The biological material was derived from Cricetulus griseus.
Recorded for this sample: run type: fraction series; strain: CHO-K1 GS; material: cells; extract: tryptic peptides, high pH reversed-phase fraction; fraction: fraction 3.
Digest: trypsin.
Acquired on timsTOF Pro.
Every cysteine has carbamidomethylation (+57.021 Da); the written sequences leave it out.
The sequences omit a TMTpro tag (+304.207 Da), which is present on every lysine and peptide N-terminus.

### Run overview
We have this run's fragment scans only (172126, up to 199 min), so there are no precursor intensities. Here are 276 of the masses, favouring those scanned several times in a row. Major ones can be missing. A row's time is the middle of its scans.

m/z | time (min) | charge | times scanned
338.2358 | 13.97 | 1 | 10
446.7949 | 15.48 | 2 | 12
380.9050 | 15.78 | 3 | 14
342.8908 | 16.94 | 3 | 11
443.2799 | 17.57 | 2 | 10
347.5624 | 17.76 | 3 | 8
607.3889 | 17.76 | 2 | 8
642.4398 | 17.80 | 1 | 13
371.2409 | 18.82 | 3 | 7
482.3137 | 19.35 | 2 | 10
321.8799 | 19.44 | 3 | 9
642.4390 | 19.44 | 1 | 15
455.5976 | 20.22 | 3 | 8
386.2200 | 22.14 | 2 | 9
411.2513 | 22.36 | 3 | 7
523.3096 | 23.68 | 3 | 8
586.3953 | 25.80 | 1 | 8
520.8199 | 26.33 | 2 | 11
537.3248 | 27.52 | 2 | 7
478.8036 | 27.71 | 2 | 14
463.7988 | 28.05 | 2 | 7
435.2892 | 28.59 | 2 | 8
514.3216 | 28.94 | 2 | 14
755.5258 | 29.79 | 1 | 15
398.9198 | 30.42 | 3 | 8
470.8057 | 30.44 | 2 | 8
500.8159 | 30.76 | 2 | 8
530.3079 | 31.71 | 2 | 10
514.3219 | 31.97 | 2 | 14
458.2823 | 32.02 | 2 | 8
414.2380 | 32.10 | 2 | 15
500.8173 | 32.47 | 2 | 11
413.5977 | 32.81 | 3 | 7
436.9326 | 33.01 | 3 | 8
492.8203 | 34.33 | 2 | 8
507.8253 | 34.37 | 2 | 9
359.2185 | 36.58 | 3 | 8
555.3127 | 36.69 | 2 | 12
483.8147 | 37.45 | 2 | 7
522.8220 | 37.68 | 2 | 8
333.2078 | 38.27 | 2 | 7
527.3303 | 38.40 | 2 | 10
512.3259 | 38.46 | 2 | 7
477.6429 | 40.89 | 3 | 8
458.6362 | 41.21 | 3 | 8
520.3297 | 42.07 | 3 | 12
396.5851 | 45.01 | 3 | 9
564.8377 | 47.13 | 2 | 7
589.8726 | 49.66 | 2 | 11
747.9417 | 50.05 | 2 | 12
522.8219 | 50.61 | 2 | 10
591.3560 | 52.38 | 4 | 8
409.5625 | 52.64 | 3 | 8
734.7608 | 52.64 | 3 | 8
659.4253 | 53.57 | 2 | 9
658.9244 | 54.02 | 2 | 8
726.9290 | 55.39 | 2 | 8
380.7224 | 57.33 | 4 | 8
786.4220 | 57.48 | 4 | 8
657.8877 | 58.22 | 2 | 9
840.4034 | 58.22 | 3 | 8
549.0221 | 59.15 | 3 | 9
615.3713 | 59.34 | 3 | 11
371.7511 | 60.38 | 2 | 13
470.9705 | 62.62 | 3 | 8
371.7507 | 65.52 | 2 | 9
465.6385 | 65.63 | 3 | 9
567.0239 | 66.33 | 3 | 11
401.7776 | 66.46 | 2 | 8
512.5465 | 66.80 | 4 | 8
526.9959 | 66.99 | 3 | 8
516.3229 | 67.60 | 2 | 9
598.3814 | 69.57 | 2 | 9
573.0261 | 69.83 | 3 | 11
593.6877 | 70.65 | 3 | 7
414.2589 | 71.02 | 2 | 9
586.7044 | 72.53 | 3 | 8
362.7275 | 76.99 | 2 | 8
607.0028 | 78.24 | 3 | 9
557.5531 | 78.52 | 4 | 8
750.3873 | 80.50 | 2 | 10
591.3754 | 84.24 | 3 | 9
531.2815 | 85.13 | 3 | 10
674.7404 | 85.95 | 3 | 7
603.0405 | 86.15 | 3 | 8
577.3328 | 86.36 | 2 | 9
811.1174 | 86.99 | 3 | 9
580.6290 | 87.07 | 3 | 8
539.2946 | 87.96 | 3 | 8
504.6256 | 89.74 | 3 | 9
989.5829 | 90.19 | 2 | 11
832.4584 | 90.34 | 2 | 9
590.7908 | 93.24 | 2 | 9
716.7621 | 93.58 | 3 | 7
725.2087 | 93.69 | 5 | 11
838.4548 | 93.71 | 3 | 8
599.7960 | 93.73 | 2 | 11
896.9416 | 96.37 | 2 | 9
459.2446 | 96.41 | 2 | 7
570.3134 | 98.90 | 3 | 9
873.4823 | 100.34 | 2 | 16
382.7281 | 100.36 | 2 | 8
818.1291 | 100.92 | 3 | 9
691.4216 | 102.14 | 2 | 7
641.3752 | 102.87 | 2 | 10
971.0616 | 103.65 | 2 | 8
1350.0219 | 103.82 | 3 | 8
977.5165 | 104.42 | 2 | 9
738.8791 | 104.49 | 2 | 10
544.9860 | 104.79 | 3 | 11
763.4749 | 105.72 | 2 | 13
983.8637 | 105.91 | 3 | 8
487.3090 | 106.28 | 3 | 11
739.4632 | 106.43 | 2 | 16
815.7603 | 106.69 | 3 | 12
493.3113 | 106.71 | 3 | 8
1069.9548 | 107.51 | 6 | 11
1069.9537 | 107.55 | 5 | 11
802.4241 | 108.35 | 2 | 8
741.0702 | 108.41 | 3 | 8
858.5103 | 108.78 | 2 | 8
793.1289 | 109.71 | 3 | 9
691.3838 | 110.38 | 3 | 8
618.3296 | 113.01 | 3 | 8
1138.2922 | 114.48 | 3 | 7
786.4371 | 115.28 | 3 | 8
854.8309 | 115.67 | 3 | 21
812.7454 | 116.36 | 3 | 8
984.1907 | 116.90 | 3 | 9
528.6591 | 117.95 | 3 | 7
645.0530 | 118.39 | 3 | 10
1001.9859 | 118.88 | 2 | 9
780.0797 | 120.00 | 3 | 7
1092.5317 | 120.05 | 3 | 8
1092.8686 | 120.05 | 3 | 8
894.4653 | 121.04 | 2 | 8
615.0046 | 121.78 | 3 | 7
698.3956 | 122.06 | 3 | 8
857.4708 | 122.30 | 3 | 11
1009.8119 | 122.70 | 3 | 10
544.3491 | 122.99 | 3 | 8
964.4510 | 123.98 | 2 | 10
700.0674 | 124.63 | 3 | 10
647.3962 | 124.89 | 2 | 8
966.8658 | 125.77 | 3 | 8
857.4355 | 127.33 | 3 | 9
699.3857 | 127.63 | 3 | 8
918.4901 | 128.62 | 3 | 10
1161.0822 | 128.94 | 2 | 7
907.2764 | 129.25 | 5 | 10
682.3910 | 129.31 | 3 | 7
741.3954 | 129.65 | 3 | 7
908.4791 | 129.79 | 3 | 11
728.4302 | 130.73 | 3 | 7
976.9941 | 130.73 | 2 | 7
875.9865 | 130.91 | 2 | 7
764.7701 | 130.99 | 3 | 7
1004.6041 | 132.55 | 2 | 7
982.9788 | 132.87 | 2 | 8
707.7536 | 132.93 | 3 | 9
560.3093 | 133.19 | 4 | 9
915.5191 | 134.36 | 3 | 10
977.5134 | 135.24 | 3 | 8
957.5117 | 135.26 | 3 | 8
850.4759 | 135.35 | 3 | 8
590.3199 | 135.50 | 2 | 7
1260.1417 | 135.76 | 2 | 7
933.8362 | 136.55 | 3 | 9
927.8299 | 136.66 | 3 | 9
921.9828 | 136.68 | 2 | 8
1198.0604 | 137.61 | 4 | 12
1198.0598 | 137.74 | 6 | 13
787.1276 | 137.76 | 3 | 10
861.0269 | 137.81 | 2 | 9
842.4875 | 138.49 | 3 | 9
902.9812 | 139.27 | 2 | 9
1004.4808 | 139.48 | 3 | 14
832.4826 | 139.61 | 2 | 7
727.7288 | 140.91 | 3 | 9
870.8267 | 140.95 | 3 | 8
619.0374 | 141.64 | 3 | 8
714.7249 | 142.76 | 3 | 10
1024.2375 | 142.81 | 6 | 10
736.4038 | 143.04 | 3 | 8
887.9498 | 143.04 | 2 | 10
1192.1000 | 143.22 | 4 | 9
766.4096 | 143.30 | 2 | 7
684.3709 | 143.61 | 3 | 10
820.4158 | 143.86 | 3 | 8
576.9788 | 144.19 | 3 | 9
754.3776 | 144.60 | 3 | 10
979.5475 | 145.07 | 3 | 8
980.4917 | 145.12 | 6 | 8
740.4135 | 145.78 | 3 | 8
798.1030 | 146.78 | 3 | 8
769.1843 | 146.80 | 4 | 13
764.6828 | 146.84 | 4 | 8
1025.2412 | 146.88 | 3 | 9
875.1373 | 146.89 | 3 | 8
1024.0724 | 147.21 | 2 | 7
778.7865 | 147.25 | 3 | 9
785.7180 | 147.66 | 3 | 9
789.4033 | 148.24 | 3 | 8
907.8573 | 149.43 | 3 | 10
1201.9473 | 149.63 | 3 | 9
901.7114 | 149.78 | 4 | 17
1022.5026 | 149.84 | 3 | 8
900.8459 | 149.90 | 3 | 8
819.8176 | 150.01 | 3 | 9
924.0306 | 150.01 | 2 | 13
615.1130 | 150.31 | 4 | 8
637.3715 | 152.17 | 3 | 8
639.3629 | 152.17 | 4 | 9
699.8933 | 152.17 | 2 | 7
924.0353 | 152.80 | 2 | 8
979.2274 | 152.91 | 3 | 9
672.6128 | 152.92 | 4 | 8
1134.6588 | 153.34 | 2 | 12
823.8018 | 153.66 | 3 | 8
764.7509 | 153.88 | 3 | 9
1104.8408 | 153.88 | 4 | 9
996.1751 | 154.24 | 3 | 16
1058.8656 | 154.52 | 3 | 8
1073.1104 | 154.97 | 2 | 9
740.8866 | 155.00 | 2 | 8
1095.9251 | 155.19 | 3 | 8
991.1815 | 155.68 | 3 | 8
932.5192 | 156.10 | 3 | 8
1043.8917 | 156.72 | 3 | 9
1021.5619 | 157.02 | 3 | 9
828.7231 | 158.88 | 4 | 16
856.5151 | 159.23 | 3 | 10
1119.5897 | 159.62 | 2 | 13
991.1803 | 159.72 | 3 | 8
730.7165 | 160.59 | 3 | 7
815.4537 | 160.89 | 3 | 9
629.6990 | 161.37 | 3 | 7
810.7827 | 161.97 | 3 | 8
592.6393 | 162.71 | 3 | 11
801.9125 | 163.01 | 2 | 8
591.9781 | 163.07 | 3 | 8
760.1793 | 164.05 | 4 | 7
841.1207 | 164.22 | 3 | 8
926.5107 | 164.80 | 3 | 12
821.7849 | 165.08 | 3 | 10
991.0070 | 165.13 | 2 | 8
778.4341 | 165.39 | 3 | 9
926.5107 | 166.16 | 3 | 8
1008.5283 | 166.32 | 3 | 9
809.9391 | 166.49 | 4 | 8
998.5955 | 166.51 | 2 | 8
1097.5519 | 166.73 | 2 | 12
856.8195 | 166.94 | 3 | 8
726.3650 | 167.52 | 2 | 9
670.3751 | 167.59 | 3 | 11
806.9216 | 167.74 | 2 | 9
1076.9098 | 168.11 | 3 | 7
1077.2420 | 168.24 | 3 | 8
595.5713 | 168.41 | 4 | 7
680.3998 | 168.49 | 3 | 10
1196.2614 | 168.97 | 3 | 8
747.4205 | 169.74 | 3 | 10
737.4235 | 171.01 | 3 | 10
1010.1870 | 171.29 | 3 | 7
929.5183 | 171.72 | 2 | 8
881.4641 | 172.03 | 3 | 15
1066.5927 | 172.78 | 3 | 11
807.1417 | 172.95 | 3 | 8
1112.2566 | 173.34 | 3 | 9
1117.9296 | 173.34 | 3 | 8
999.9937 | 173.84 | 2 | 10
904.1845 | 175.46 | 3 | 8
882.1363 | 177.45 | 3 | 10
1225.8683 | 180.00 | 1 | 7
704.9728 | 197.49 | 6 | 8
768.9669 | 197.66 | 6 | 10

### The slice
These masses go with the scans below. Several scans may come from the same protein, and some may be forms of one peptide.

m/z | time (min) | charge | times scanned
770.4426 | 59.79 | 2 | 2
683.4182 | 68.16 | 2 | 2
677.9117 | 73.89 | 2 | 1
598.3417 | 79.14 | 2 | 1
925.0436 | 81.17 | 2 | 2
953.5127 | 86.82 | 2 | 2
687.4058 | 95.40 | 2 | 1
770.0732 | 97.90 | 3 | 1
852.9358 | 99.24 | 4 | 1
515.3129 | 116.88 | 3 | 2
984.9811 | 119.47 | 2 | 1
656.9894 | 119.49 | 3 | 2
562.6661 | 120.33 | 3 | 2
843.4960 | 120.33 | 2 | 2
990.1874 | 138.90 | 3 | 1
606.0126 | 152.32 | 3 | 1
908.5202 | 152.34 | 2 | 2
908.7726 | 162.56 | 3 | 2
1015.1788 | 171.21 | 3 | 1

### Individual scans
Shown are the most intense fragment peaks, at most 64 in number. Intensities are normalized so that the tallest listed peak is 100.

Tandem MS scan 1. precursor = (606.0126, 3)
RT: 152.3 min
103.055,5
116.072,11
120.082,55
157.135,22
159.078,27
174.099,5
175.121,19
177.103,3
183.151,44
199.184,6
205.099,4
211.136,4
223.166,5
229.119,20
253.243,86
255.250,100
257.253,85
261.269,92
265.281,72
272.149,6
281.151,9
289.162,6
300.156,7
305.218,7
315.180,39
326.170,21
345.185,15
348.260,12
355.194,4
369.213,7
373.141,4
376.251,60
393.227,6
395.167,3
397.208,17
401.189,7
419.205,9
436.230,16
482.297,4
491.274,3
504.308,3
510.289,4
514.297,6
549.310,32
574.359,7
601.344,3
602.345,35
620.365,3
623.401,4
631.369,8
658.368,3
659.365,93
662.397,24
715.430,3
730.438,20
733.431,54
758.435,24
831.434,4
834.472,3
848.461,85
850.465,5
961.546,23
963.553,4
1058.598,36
Rank 1: APEGVPIDAIIFGGR (99%)
Peak labels:
| m/z | ion |
|---|---|
| 175.121 | y1 |
| 289.162 | y3 |
| 436.230 | y4 |
| 549.310 | y5 |
| 662.397 | y6 |
| 733.431 | y7 |
| 848.461 | y8 |
| 961.546 | y9 |
| 1058.598 | y10 |
| 376.251 | b1 |
| 602.345 | b3 |
| 659.365 | b4 |
| 758.435 | b5 |
| 419.205 | y4-17 |
| 831.434 | y8-17 |
| 348.260 | a1 |
| 631.369 | a4 |
| 730.438 | a5 |
| 177.103 | internal-FG-28 |
| 205.099 | internal-FG |
| 229.119 | internal-ID |
| 300.156 | internal-IDA |
| 326.170 | internal-PID |
| 397.208 | internal-PIDA |
| 510.289 | internal-PIDAI |
| 120.082 | imm(F) |

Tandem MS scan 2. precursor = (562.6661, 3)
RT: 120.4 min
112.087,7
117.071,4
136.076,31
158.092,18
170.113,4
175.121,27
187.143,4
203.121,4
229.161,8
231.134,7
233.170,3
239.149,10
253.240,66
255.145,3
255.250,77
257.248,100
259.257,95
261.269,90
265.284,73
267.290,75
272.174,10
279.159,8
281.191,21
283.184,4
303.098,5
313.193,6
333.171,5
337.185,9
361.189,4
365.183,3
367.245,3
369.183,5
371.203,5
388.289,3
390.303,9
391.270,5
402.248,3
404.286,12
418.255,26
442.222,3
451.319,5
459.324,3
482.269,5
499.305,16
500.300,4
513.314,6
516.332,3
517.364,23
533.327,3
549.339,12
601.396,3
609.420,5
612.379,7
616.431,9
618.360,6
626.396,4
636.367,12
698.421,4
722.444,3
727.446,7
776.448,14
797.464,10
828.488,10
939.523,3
Rank 1: VLSGDLGQLPAGVR (90%)
Peak labels:
| m/z | ion |
|---|---|
| 175.121 | y1 |
| 402.248 | y4 |
| 499.305 | y5 |
| 612.379 | y6 |
| 797.464 | y8 |
| 404.286 | b1 |
| 517.364 | b2 |
| 776.448 | b5 |
| 158.092 | y1-17 |
| 482.269 | y5-17 |
| 112.087 | imm(R-17) |

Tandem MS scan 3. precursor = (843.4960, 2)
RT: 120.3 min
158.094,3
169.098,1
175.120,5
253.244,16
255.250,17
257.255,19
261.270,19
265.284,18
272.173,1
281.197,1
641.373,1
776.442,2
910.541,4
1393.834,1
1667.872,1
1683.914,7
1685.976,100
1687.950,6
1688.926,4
Rank 1: VLSGDLGQLPAGVR (60%); else none of these (40%)
Peak labels:
| m/z | ion |
|---|---|
| 175.120 | y1 |
| 910.541 | y9 |
| 776.442 | b5 |
| 158.094 | y1-17 |
| 1685.976 | prec |

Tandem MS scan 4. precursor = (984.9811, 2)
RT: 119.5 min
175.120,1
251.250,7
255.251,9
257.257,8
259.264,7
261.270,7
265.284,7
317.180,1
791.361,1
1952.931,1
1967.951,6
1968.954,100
Rank 1: GQLGNWMSPDEFQR (60%); else none of these (40%)
Peak labels:
| m/z | ion |
|---|---|
| 175.120 | y1 |
| 791.361 | y6 |
| 1968.954 | prec |

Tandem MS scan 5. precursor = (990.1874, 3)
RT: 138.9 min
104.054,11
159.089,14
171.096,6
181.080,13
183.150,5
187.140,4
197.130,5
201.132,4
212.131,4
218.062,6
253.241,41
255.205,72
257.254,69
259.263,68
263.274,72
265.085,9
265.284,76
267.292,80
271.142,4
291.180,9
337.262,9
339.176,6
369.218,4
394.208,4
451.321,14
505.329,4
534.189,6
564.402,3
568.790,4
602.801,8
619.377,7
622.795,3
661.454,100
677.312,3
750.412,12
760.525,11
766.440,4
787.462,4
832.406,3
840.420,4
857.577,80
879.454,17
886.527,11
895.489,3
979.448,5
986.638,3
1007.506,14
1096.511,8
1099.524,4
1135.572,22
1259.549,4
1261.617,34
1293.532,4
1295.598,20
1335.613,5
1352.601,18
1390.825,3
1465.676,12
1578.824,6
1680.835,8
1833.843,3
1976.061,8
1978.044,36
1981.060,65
Rank 1: TVNMEQQCGLITGDMEPVPLK (99%)
Peak labels:
| m/z | ion |
|---|---|
| 451.321 | y1 |
| 564.402 | y2 |
| 661.454 | y3 |
| 760.525 | y4 |
| 857.577 | y5 |
| 505.329 | b2 |
| 619.377 | b3 |
| 750.412 | b4 |
| 879.454 | b5 |
| 1007.506 | b6 |
| 1135.572 | b7 |
| 1295.598 | b8 |
| 1335.613 | b9-17 |
| 104.054 | imm(M) |

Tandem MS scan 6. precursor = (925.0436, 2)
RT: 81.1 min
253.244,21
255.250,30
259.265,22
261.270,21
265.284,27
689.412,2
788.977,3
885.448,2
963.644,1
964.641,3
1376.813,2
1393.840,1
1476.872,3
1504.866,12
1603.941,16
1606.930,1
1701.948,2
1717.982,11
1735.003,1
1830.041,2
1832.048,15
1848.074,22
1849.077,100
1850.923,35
Rank 1: none found

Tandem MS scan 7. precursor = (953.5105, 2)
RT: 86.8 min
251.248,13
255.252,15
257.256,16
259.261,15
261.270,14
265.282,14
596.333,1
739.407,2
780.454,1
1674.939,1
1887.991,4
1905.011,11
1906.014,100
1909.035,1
Rank 1: QYALQCVQCK (90%)
Peak labels:
| m/z | ion |
|---|---|
| 739.407 | y3 |
| 596.333 | b2 |
| 780.454 | b4 |
| 1906.014 | prec |

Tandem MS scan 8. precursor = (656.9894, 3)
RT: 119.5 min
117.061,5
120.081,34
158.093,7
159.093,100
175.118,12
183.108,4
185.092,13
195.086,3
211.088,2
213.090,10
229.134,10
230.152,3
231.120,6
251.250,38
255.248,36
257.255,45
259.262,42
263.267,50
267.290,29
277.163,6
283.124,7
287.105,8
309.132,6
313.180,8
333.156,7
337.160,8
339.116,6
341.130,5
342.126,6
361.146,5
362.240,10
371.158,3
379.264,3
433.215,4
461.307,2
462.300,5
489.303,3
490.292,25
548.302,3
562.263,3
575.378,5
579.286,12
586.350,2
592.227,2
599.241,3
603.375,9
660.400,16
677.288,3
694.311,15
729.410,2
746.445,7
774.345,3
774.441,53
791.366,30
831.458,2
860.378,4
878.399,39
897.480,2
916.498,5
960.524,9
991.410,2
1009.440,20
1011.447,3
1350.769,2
Rank 1: GQLGNWMSPDEFQR (99%)
Peak labels:
| m/z | ion |
|---|---|
| 175.118 | y1 |
| 579.286 | y4 |
| 694.311 | y5 |
| 791.366 | y6 |
| 878.399 | y7 |
| 1009.440 | y8 |
| 362.240 | b1 |
| 490.292 | b2 |
| 603.375 | b3 |
| 660.400 | b4 |
| 774.441 | b5 |
| 960.524 | b6 |
| 158.093 | y1-17 |
| 433.215 | y3-17 |
| 562.263 | y4-17 |
| 677.288 | y5-17 |
| 774.345 | y6-17 |
| 860.378 | y7-18 |
| 586.350 | b3-17 |
| 462.300 | a2 |
| 575.378 | a3 |
| 746.445 | a5 |
| 185.092 | internal-SP |
| 342.126 | internal-PDE |
| 120.081 | imm(F) |
| 159.093 | imm(W) |

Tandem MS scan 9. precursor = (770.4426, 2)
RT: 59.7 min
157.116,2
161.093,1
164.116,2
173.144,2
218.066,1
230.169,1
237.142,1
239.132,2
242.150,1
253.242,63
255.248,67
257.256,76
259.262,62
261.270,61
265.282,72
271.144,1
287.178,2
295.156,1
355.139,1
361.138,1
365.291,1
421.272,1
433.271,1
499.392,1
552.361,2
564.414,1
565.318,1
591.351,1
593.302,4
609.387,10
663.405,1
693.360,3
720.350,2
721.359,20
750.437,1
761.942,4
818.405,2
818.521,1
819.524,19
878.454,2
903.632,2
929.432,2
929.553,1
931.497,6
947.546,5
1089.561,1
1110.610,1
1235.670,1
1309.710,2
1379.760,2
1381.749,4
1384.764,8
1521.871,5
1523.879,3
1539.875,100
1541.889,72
Rank 1: CQQPIGTK (90%)
Peak labels:
| m/z | ion |
|---|---|
| 552.361 | y2 |
| 609.387 | y3 |
| 819.524 | y5 |
| 593.302 | b2 |
| 721.359 | b3 |
| 818.405 | b4 |
| 931.497 | b5 |
| 1089.561 | b7 |
| 693.360 | a3 |
| 1539.875 | prec |

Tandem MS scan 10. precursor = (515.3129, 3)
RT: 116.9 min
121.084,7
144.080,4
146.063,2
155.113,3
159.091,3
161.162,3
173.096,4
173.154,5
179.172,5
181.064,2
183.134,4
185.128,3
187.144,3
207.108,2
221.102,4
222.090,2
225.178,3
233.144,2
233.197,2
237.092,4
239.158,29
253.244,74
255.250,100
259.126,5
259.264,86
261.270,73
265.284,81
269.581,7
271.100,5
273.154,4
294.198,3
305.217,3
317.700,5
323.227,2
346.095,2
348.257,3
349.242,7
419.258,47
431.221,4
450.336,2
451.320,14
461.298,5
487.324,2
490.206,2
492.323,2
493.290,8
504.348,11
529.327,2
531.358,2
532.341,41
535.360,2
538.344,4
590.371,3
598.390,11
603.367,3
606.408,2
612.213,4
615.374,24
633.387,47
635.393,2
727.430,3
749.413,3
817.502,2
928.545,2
Rank 1: NLTIAEFK (98%)
Peak labels:
| m/z | ion |
|---|---|
| 451.320 | y1 |
| 598.390 | y2 |
| 727.430 | y3 |
| 419.258 | b1 |
| 532.341 | b2 |
| 633.387 | b3 |
| 817.502 | b5 |
| 615.374 | b3-18 |
| 928.545 | b6-18 |
| 504.348 | a2 |
| 305.217 | intact tag |

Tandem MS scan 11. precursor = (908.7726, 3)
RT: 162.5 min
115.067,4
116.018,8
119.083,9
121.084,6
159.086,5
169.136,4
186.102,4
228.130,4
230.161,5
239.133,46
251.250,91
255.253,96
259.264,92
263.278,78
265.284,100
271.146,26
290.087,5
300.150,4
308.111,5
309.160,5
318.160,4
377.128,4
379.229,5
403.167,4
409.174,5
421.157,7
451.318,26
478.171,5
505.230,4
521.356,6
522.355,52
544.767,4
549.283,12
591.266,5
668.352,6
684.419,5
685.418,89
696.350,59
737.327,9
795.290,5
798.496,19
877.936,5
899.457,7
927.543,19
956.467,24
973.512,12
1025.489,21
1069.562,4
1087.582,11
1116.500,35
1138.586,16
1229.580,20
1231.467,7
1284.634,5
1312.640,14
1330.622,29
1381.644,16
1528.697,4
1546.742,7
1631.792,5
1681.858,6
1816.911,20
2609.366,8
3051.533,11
Rank 1: DEFPYCLTCFCELYAK (99%)
Peak labels:
| m/z | ion |
|---|---|
| 451.318 | y1 |
| 522.355 | y2 |
| 685.418 | y3 |
| 798.496 | y4 |
| 927.543 | y5 |
| 1087.582 | y6 |
| 549.283 | b2 |
| 696.350 | b3 |
| 956.467 | b5 |
| 1116.500 | b6 |
| 1229.580 | b7 |
| 1330.622 | b8 |
| 1069.562 | y6-18 |
| 668.352 | a3 |

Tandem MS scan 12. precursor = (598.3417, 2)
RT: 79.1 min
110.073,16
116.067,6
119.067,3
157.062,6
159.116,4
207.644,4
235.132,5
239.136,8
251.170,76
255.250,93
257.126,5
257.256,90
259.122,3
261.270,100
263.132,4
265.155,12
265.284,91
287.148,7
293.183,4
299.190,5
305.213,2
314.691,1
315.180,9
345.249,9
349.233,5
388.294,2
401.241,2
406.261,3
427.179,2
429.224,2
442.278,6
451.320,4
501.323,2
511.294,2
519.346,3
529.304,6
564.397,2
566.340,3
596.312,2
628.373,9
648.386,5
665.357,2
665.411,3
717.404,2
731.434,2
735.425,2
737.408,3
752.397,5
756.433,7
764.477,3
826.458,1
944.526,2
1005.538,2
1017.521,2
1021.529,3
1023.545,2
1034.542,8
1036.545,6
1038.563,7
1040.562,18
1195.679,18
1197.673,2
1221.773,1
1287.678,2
Rank 1: CSLSLVGR (90%)
Peak labels:
| m/z | ion |
|---|---|
| 731.434 | y7 |
| 665.357 | b3 |
| 752.397 | b4 |
| 1195.679 | prec |
| 305.213 | intact tag |

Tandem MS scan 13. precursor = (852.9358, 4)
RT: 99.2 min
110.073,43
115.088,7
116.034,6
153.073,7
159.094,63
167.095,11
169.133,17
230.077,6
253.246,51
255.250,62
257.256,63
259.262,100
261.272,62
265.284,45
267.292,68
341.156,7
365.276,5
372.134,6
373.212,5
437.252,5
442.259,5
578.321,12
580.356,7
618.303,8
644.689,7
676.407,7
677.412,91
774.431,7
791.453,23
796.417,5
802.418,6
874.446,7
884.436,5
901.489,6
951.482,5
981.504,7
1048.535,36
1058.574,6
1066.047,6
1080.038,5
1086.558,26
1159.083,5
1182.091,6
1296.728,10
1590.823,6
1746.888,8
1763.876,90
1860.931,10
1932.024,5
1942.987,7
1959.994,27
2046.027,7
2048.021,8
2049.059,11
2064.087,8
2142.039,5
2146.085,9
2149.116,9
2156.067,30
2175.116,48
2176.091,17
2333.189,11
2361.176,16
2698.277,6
Rank 1: CLHSVGQPLTGHGDPVSQWPCNPEK (99%)
Peak labels:
| m/z | ion |
|---|---|
| 580.356 | y2 |
| 677.412 | y3 |
| 791.453 | y4 |
| 951.482 | y5 |
| 1048.535 | y6 |
| 578.321 | b2 |
| 802.418 | b4 |
| 901.489 | b5 |
| 1086.558 | b7 |
| 796.417 | b12^2 |
| 1763.876 | b14 |
| 1860.931 | b15 |
| 1959.994 | b16 |
| 2175.116 | b18 |
| 2361.176 | b19 |
| 774.431 | y4-17 |
| 1942.987 | b16-17 |
| 437.252 | a1 |
| 1058.574 | a7 |
| 372.134 | internal-PCN |
| 110.073 | imm(H) |
| 159.094 | imm(W) |

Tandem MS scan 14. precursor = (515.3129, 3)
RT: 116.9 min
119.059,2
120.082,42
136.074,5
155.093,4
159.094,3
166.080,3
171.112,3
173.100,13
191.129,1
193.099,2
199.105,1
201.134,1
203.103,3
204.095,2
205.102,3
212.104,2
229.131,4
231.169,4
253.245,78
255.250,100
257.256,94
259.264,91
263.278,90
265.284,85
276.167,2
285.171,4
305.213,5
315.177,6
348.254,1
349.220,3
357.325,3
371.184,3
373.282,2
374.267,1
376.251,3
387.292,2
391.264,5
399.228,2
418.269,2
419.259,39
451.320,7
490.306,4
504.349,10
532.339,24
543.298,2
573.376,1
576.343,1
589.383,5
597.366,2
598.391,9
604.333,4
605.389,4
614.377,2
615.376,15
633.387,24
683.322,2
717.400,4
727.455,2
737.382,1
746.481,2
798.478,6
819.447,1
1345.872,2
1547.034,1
The same precursor as scan 10 and at about the same time. The peaks in common include that scan's b1, b2, b3, y1 and y2.
Rank 1: NLTIAEFK (98%)
Peak labels:
| m/z | ion |
|---|---|
| 451.320 | y1 |
| 598.391 | y2 |
| 798.478 | y4 |
| 419.259 | b1 |
| 532.339 | b2 |
| 633.387 | b3 |
| 746.481 | b4 |
| 615.376 | b3-18 |
| 391.264 | a1 |
| 504.349 | a2 |
| 605.389 | a3 |
| 120.082 | imm(F) |
| 305.213 | intact tag |

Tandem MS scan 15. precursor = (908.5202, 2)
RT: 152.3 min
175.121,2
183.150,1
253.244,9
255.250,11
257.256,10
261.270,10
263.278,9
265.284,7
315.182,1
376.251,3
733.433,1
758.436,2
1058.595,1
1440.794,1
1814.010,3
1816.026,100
Same neutral mass as scan 1, at another charge and at about the same time. Recurring here: that scan's b1, b5, y1, y7 and y10.
Rank 1: APEGVPIDAIIFGGR (90%)
Peak labels:
| m/z | ion |
|---|---|
| 175.121 | y1 |
| 733.433 | y7 |
| 1058.595 | y10 |
| 1440.794 | y14 |
| 376.251 | b1 |
| 758.436 | b5 |
| 1816.026 | prec |

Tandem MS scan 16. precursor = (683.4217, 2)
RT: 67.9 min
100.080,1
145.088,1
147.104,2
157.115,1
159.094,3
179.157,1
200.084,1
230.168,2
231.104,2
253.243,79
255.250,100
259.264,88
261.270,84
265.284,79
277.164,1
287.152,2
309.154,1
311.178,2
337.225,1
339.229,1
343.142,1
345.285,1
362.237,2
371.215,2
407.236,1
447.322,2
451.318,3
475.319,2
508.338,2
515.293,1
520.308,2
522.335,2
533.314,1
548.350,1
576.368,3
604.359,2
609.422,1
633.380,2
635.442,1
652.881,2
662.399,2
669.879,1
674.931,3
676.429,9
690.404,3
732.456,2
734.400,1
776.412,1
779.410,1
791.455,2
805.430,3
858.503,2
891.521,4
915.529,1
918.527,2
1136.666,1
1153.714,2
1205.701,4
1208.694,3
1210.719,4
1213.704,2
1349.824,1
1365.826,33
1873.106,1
Rank 1: GITNPAGK (75%); else none of these (25%)
Peak labels:
| m/z | ion |
|---|---|
| 451.318 | y1 |
| 508.338 | y2 |
| 676.429 | y4 |
| 891.521 | y6 |
| 362.237 | b1 |
| 475.319 | b2 |
| 576.368 | b3 |
| 690.404 | b4 |
| 858.503 | b6 |
| 915.529 | b7 |
| 447.322 | a2 |
| 1365.826 | prec |

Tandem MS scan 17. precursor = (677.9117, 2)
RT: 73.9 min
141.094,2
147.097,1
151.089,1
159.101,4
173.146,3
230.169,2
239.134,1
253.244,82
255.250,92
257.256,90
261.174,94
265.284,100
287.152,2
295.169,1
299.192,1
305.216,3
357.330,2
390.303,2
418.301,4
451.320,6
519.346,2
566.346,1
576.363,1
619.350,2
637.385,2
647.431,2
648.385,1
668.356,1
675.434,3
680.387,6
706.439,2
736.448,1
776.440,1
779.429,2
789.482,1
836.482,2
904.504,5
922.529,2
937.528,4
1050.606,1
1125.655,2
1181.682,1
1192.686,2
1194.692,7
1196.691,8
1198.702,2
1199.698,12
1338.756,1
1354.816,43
Rank 1: LTGVNDK (90%)
Peak labels:
| m/z | ion |
|---|---|
| 451.320 | y1 |
| 566.346 | y2 |
| 680.387 | y3 |
| 836.482 | y5 |
| 937.528 | y6 |
| 418.301 | b1 |
| 519.346 | b2 |
| 576.363 | b3 |
| 675.434 | b4 |
| 789.482 | b5 |
| 904.504 | b6 |
| 390.303 | a1 |
| 1354.816 | prec |
| 305.216 | intact tag |

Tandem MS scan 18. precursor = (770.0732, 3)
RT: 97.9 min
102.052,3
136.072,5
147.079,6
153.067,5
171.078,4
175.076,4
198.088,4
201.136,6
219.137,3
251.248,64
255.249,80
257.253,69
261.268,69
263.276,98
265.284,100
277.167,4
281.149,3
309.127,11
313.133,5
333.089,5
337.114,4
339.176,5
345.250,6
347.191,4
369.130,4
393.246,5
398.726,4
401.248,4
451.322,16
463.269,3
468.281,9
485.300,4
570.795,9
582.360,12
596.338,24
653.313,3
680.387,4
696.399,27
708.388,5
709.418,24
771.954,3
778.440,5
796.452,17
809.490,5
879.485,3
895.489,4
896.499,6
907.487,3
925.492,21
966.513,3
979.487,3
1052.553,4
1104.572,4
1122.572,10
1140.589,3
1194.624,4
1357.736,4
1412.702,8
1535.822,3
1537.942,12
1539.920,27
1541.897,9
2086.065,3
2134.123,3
Rank 1: YQLSEQSANSSLNMK (99%)
Peak labels:
| m/z | ion |
|---|---|
| 451.322 | y1 |
| 582.360 | y2 |
| 696.399 | y3 |
| 809.490 | y4 |
| 468.281 | b1 |
| 596.338 | b2 |
| 709.418 | b3 |
| 796.452 | b4 |
| 925.492 | b5 |
| 1140.589 | b7 |
| 1412.702 | b10 |
| 879.485 | y5-17 |
| 966.513 | y6-17 |
| 778.440 | b4-18 |
| 907.487 | b5-18 |
| 1122.572 | b7-18 |

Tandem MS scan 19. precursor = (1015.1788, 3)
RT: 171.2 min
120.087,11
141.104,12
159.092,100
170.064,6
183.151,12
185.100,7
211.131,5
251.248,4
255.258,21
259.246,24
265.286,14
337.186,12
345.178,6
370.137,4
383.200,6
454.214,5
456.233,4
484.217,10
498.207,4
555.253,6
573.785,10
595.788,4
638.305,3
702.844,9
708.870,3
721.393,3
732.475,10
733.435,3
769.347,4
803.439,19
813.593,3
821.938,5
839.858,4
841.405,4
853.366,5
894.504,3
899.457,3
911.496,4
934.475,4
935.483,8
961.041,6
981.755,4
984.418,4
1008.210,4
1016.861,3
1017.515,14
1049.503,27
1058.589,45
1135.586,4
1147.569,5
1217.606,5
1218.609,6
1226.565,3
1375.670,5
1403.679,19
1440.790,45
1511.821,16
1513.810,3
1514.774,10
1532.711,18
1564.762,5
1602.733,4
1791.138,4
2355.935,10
Against scan 15, this peptide measures about 1227.49 Da heavier. Shared peaks include that scan's y7, y10 and y14.
Rank 1: QCPIMDPAWEAPEGVPIDAIIFGGR (90%)
Peak labels:
| m/z | ion |
|---|---|
| 733.435 | y7 |
| 1058.589 | y10 |
| 1440.790 | y14 |
| 1511.821 | y15 |
| 803.439 | b4 |
| 934.475 | b5 |
| 1049.503 | b6 |
| 1217.606 | b8 |
| 1403.679 | b9 |
| 1532.711 | b10 |
| 484.217 | internal-PAWE |
| 555.253 | internal-PAWEA |
| 159.092 | imm(W) |
| 1218.609 | b8+i |

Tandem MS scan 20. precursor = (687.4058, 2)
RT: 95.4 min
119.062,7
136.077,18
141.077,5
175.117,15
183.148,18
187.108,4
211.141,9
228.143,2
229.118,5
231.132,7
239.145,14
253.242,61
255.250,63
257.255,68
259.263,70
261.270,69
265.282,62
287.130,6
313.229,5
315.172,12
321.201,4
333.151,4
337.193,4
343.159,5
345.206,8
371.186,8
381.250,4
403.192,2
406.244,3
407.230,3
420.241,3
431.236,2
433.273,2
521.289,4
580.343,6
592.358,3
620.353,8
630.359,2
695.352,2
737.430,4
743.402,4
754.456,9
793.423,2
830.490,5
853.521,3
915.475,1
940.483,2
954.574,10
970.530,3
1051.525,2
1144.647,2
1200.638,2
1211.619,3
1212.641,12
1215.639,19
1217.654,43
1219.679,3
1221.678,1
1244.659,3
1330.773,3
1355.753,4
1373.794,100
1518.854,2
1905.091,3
Rank 1: DTVPLLAGGAR (90%)
Peak labels:
| m/z | ion |
|---|---|
| 175.117 | y1 |
| 431.236 | y5 |
| 754.456 | y8 |
| 853.521 | y9 |
| 954.574 | y10 |
| 420.241 | b1 |
| 521.289 | b2 |
| 620.353 | b3 |
| 830.490 | b5 |
| 228.143 | y2-18 |
| 737.430 | y8-17 |
| 592.358 | a3 |
Likely also present: QFYINVER/2 at m/z 686.88, with b2 580.343, y5 630.359, b3 743.402, y6 793.423, y7 940.483, b5 970.530

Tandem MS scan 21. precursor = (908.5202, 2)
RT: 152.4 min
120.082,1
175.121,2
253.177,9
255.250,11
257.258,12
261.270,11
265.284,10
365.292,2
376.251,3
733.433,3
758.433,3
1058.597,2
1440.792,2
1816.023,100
Same precursor as scan 15 and at about the same time. Recurring here: scan 15's b1, b5, y1, y7, y10 and y14.
Rank 1: APEGVPIDAIIFGGR (90%)
Peak labels:
| m/z | ion |
|---|---|
| 175.121 | y1 |
| 733.433 | y7 |
| 1058.597 | y10 |
| 1440.792 | y14 |
| 376.251 | b1 |
| 758.433 | b5 |
| 1816.023 | prec |
| 120.082 | imm(F) |

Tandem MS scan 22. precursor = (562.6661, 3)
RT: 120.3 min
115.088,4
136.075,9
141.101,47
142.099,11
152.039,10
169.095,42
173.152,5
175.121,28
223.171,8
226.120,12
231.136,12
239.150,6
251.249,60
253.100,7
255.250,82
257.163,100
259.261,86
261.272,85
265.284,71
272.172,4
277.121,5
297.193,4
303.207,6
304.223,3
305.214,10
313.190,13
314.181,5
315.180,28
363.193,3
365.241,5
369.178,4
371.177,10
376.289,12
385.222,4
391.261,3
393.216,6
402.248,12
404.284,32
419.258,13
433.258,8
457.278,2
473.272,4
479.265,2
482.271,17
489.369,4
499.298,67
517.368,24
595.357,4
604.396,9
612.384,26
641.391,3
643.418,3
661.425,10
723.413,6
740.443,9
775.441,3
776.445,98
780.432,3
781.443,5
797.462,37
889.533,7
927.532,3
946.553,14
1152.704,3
The same precursor as scan 2 and at about the same time. Recurring here: scan 2's b1, b2, b5, y1, y4, y5, y6 and y8.
Rank 1: VLSGDLGQLPAGVR (99%)
Peak labels:
| m/z | ion |
|---|---|
| 175.121 | y1 |
| 402.248 | y4 |
| 499.298 | y5 |
| 612.384 | y6 |
| 740.443 | y7 |
| 797.462 | y8 |
| 404.284 | b1 |
| 517.368 | b2 |
| 604.396 | b3 |
| 661.425 | b4 |
| 776.445 | b5 |
| 889.533 | b6 |
| 946.553 | b7 |
| 257.163 | y2-17 |
| 314.181 | y3-17 |
| 385.222 | y4-17 |
| 482.271 | y5-17 |
| 595.357 | y6-17 |
| 723.413 | y7-17 |
| 780.432 | y8-17 |
| 643.418 | b4-18 |
| 376.289 | a1 |
| 489.369 | a2 |
| 226.120 | internal-PAG |
| 305.214 | intact tag |

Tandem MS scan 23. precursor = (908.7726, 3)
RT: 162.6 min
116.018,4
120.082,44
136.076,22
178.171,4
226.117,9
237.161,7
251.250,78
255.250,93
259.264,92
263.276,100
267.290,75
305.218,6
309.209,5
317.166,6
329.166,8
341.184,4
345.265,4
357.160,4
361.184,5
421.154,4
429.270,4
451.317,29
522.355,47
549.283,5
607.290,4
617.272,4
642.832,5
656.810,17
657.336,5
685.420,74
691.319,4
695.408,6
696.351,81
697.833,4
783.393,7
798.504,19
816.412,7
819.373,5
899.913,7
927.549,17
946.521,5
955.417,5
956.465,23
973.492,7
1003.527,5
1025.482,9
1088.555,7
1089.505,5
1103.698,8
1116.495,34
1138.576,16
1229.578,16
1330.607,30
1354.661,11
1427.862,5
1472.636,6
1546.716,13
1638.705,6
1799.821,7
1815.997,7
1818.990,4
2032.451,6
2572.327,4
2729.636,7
The same precursor as scan 11 and at about the same time. Shared peaks include scan 11's b6, b7, b8, y1, y2, y3, y4 and y5.
Rank 1: DEFPYCLTCFCELYAK (99%)
Peak labels:
| m/z | ion |
|---|---|
| 451.317 | y1 |
| 522.355 | y2 |
| 685.420 | y3 |
| 798.504 | y4 |
| 927.549 | y5 |
| 697.833 | y8^2 |
| 549.283 | b2 |
| 696.351 | b3 |
| 956.465 | b5 |
| 1116.495 | b6 |
| 1229.578 | b7 |
| 1330.607 | b8 |
| 1472.636 | b9-18 |
| 421.154 | internal-PYC |
| 120.082 | imm(F) |
| 136.076 | imm(Y) |

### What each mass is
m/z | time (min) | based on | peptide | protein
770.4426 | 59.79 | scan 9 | CQQPIGTK | Fhl2
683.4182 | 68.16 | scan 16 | GITNPAGK (uncertain) | Phosphoenolpyruvate carboxykinase [GTP], mitochondrial (A0A8C2QNK4), if the peptide is right
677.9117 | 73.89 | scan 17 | LTGVNDK | GOSR1
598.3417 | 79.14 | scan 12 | CSLSLVGR | Fhl2
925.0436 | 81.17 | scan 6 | unknown | -
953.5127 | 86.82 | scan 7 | QYALQCVQCK | Fhl2
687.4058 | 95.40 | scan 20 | DTVPLLAGGAR | Phosphoenolpyruvate carboxykinase [GTP], mitochondrial (A0A8C2QNK4)
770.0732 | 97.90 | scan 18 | YQLSEQSANSSLNMK | von Willebrand factor A domain-containing protein 5A (A0A9J7JKC1)
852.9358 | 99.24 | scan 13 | CLHSVGQPLTGHGDPVSQWPCNPEK | Phosphoenolpyruvate carboxykinase [GTP], mitochondrial (A0A8C2QNK4)
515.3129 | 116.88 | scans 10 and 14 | NLTIAEFK | Tbcb
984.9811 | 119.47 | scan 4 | GQLGNWMSPDEFQR (uncertain) | Phosphoenolpyruvate carboxykinase [GTP], mitochondrial (A0A8C2QNK4), if the peptide is right
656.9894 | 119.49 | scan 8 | GQLGNWMSPDEFQR | Phosphoenolpyruvate carboxykinase [GTP], mitochondrial (A0A8C2QNK4)
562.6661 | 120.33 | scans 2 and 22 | VLSGDLGQLPAGVR | Phosphoenolpyruvate carboxykinase [GTP], mitochondrial (A0A8C2QNK4)
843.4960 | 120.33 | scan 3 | VLSGDLGQLPAGVR (uncertain) | Phosphoenolpyruvate carboxykinase [GTP], mitochondrial (A0A8C2QNK4), if the peptide is right
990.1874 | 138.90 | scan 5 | TVNMEQQCGLITGDMEPVPLK | von Willebrand factor A domain-containing protein 5A (A0A9J7JKC1)
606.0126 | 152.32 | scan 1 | APEGVPIDAIIFGGR | Phosphoenolpyruvate carboxykinase [GTP], mitochondrial (A0A8C2QNK4)
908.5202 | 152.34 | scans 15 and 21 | APEGVPIDAIIFGGR | Phosphoenolpyruvate carboxykinase [GTP], mitochondrial (A0A8C2QNK4)
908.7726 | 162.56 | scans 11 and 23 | DEFPYCLTCFCELYAK | Fhl2
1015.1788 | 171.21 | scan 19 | QCPIMDPAWEAPEGVPIDAIIFGGR | Phosphoenolpyruvate carboxykinase [GTP], mitochondrial (A0A8C2QNK4)

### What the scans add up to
- Scans 1, 2, 8, 13, 15, 19, 20, 21 and 22: 6 peptides of Phosphoenolpyruvate carboxykinase [GTP], mitochondrial (A0A8C2QNK4). These scans cover residues 59-72, 145-169, 237-261 and 457-481 of its 667 residues. Scans 3, 4 and 16 may belong here too.
- Scans 5 and 18: 2 peptides of von Willebrand factor A domain-containing protein 5A (LOC100759681, A0A9J7JKC1). These scans cover residues 31-51 and 186-200 of its 838 residues.
- Scans 7, 9, 11, 12 and 23: 4 peptides of Four and a half LIM domains 2 (Fhl2, G3H5P2). These scans cover residues 132-139, 157-166, 204-219 and 254-261 of its 279 residues.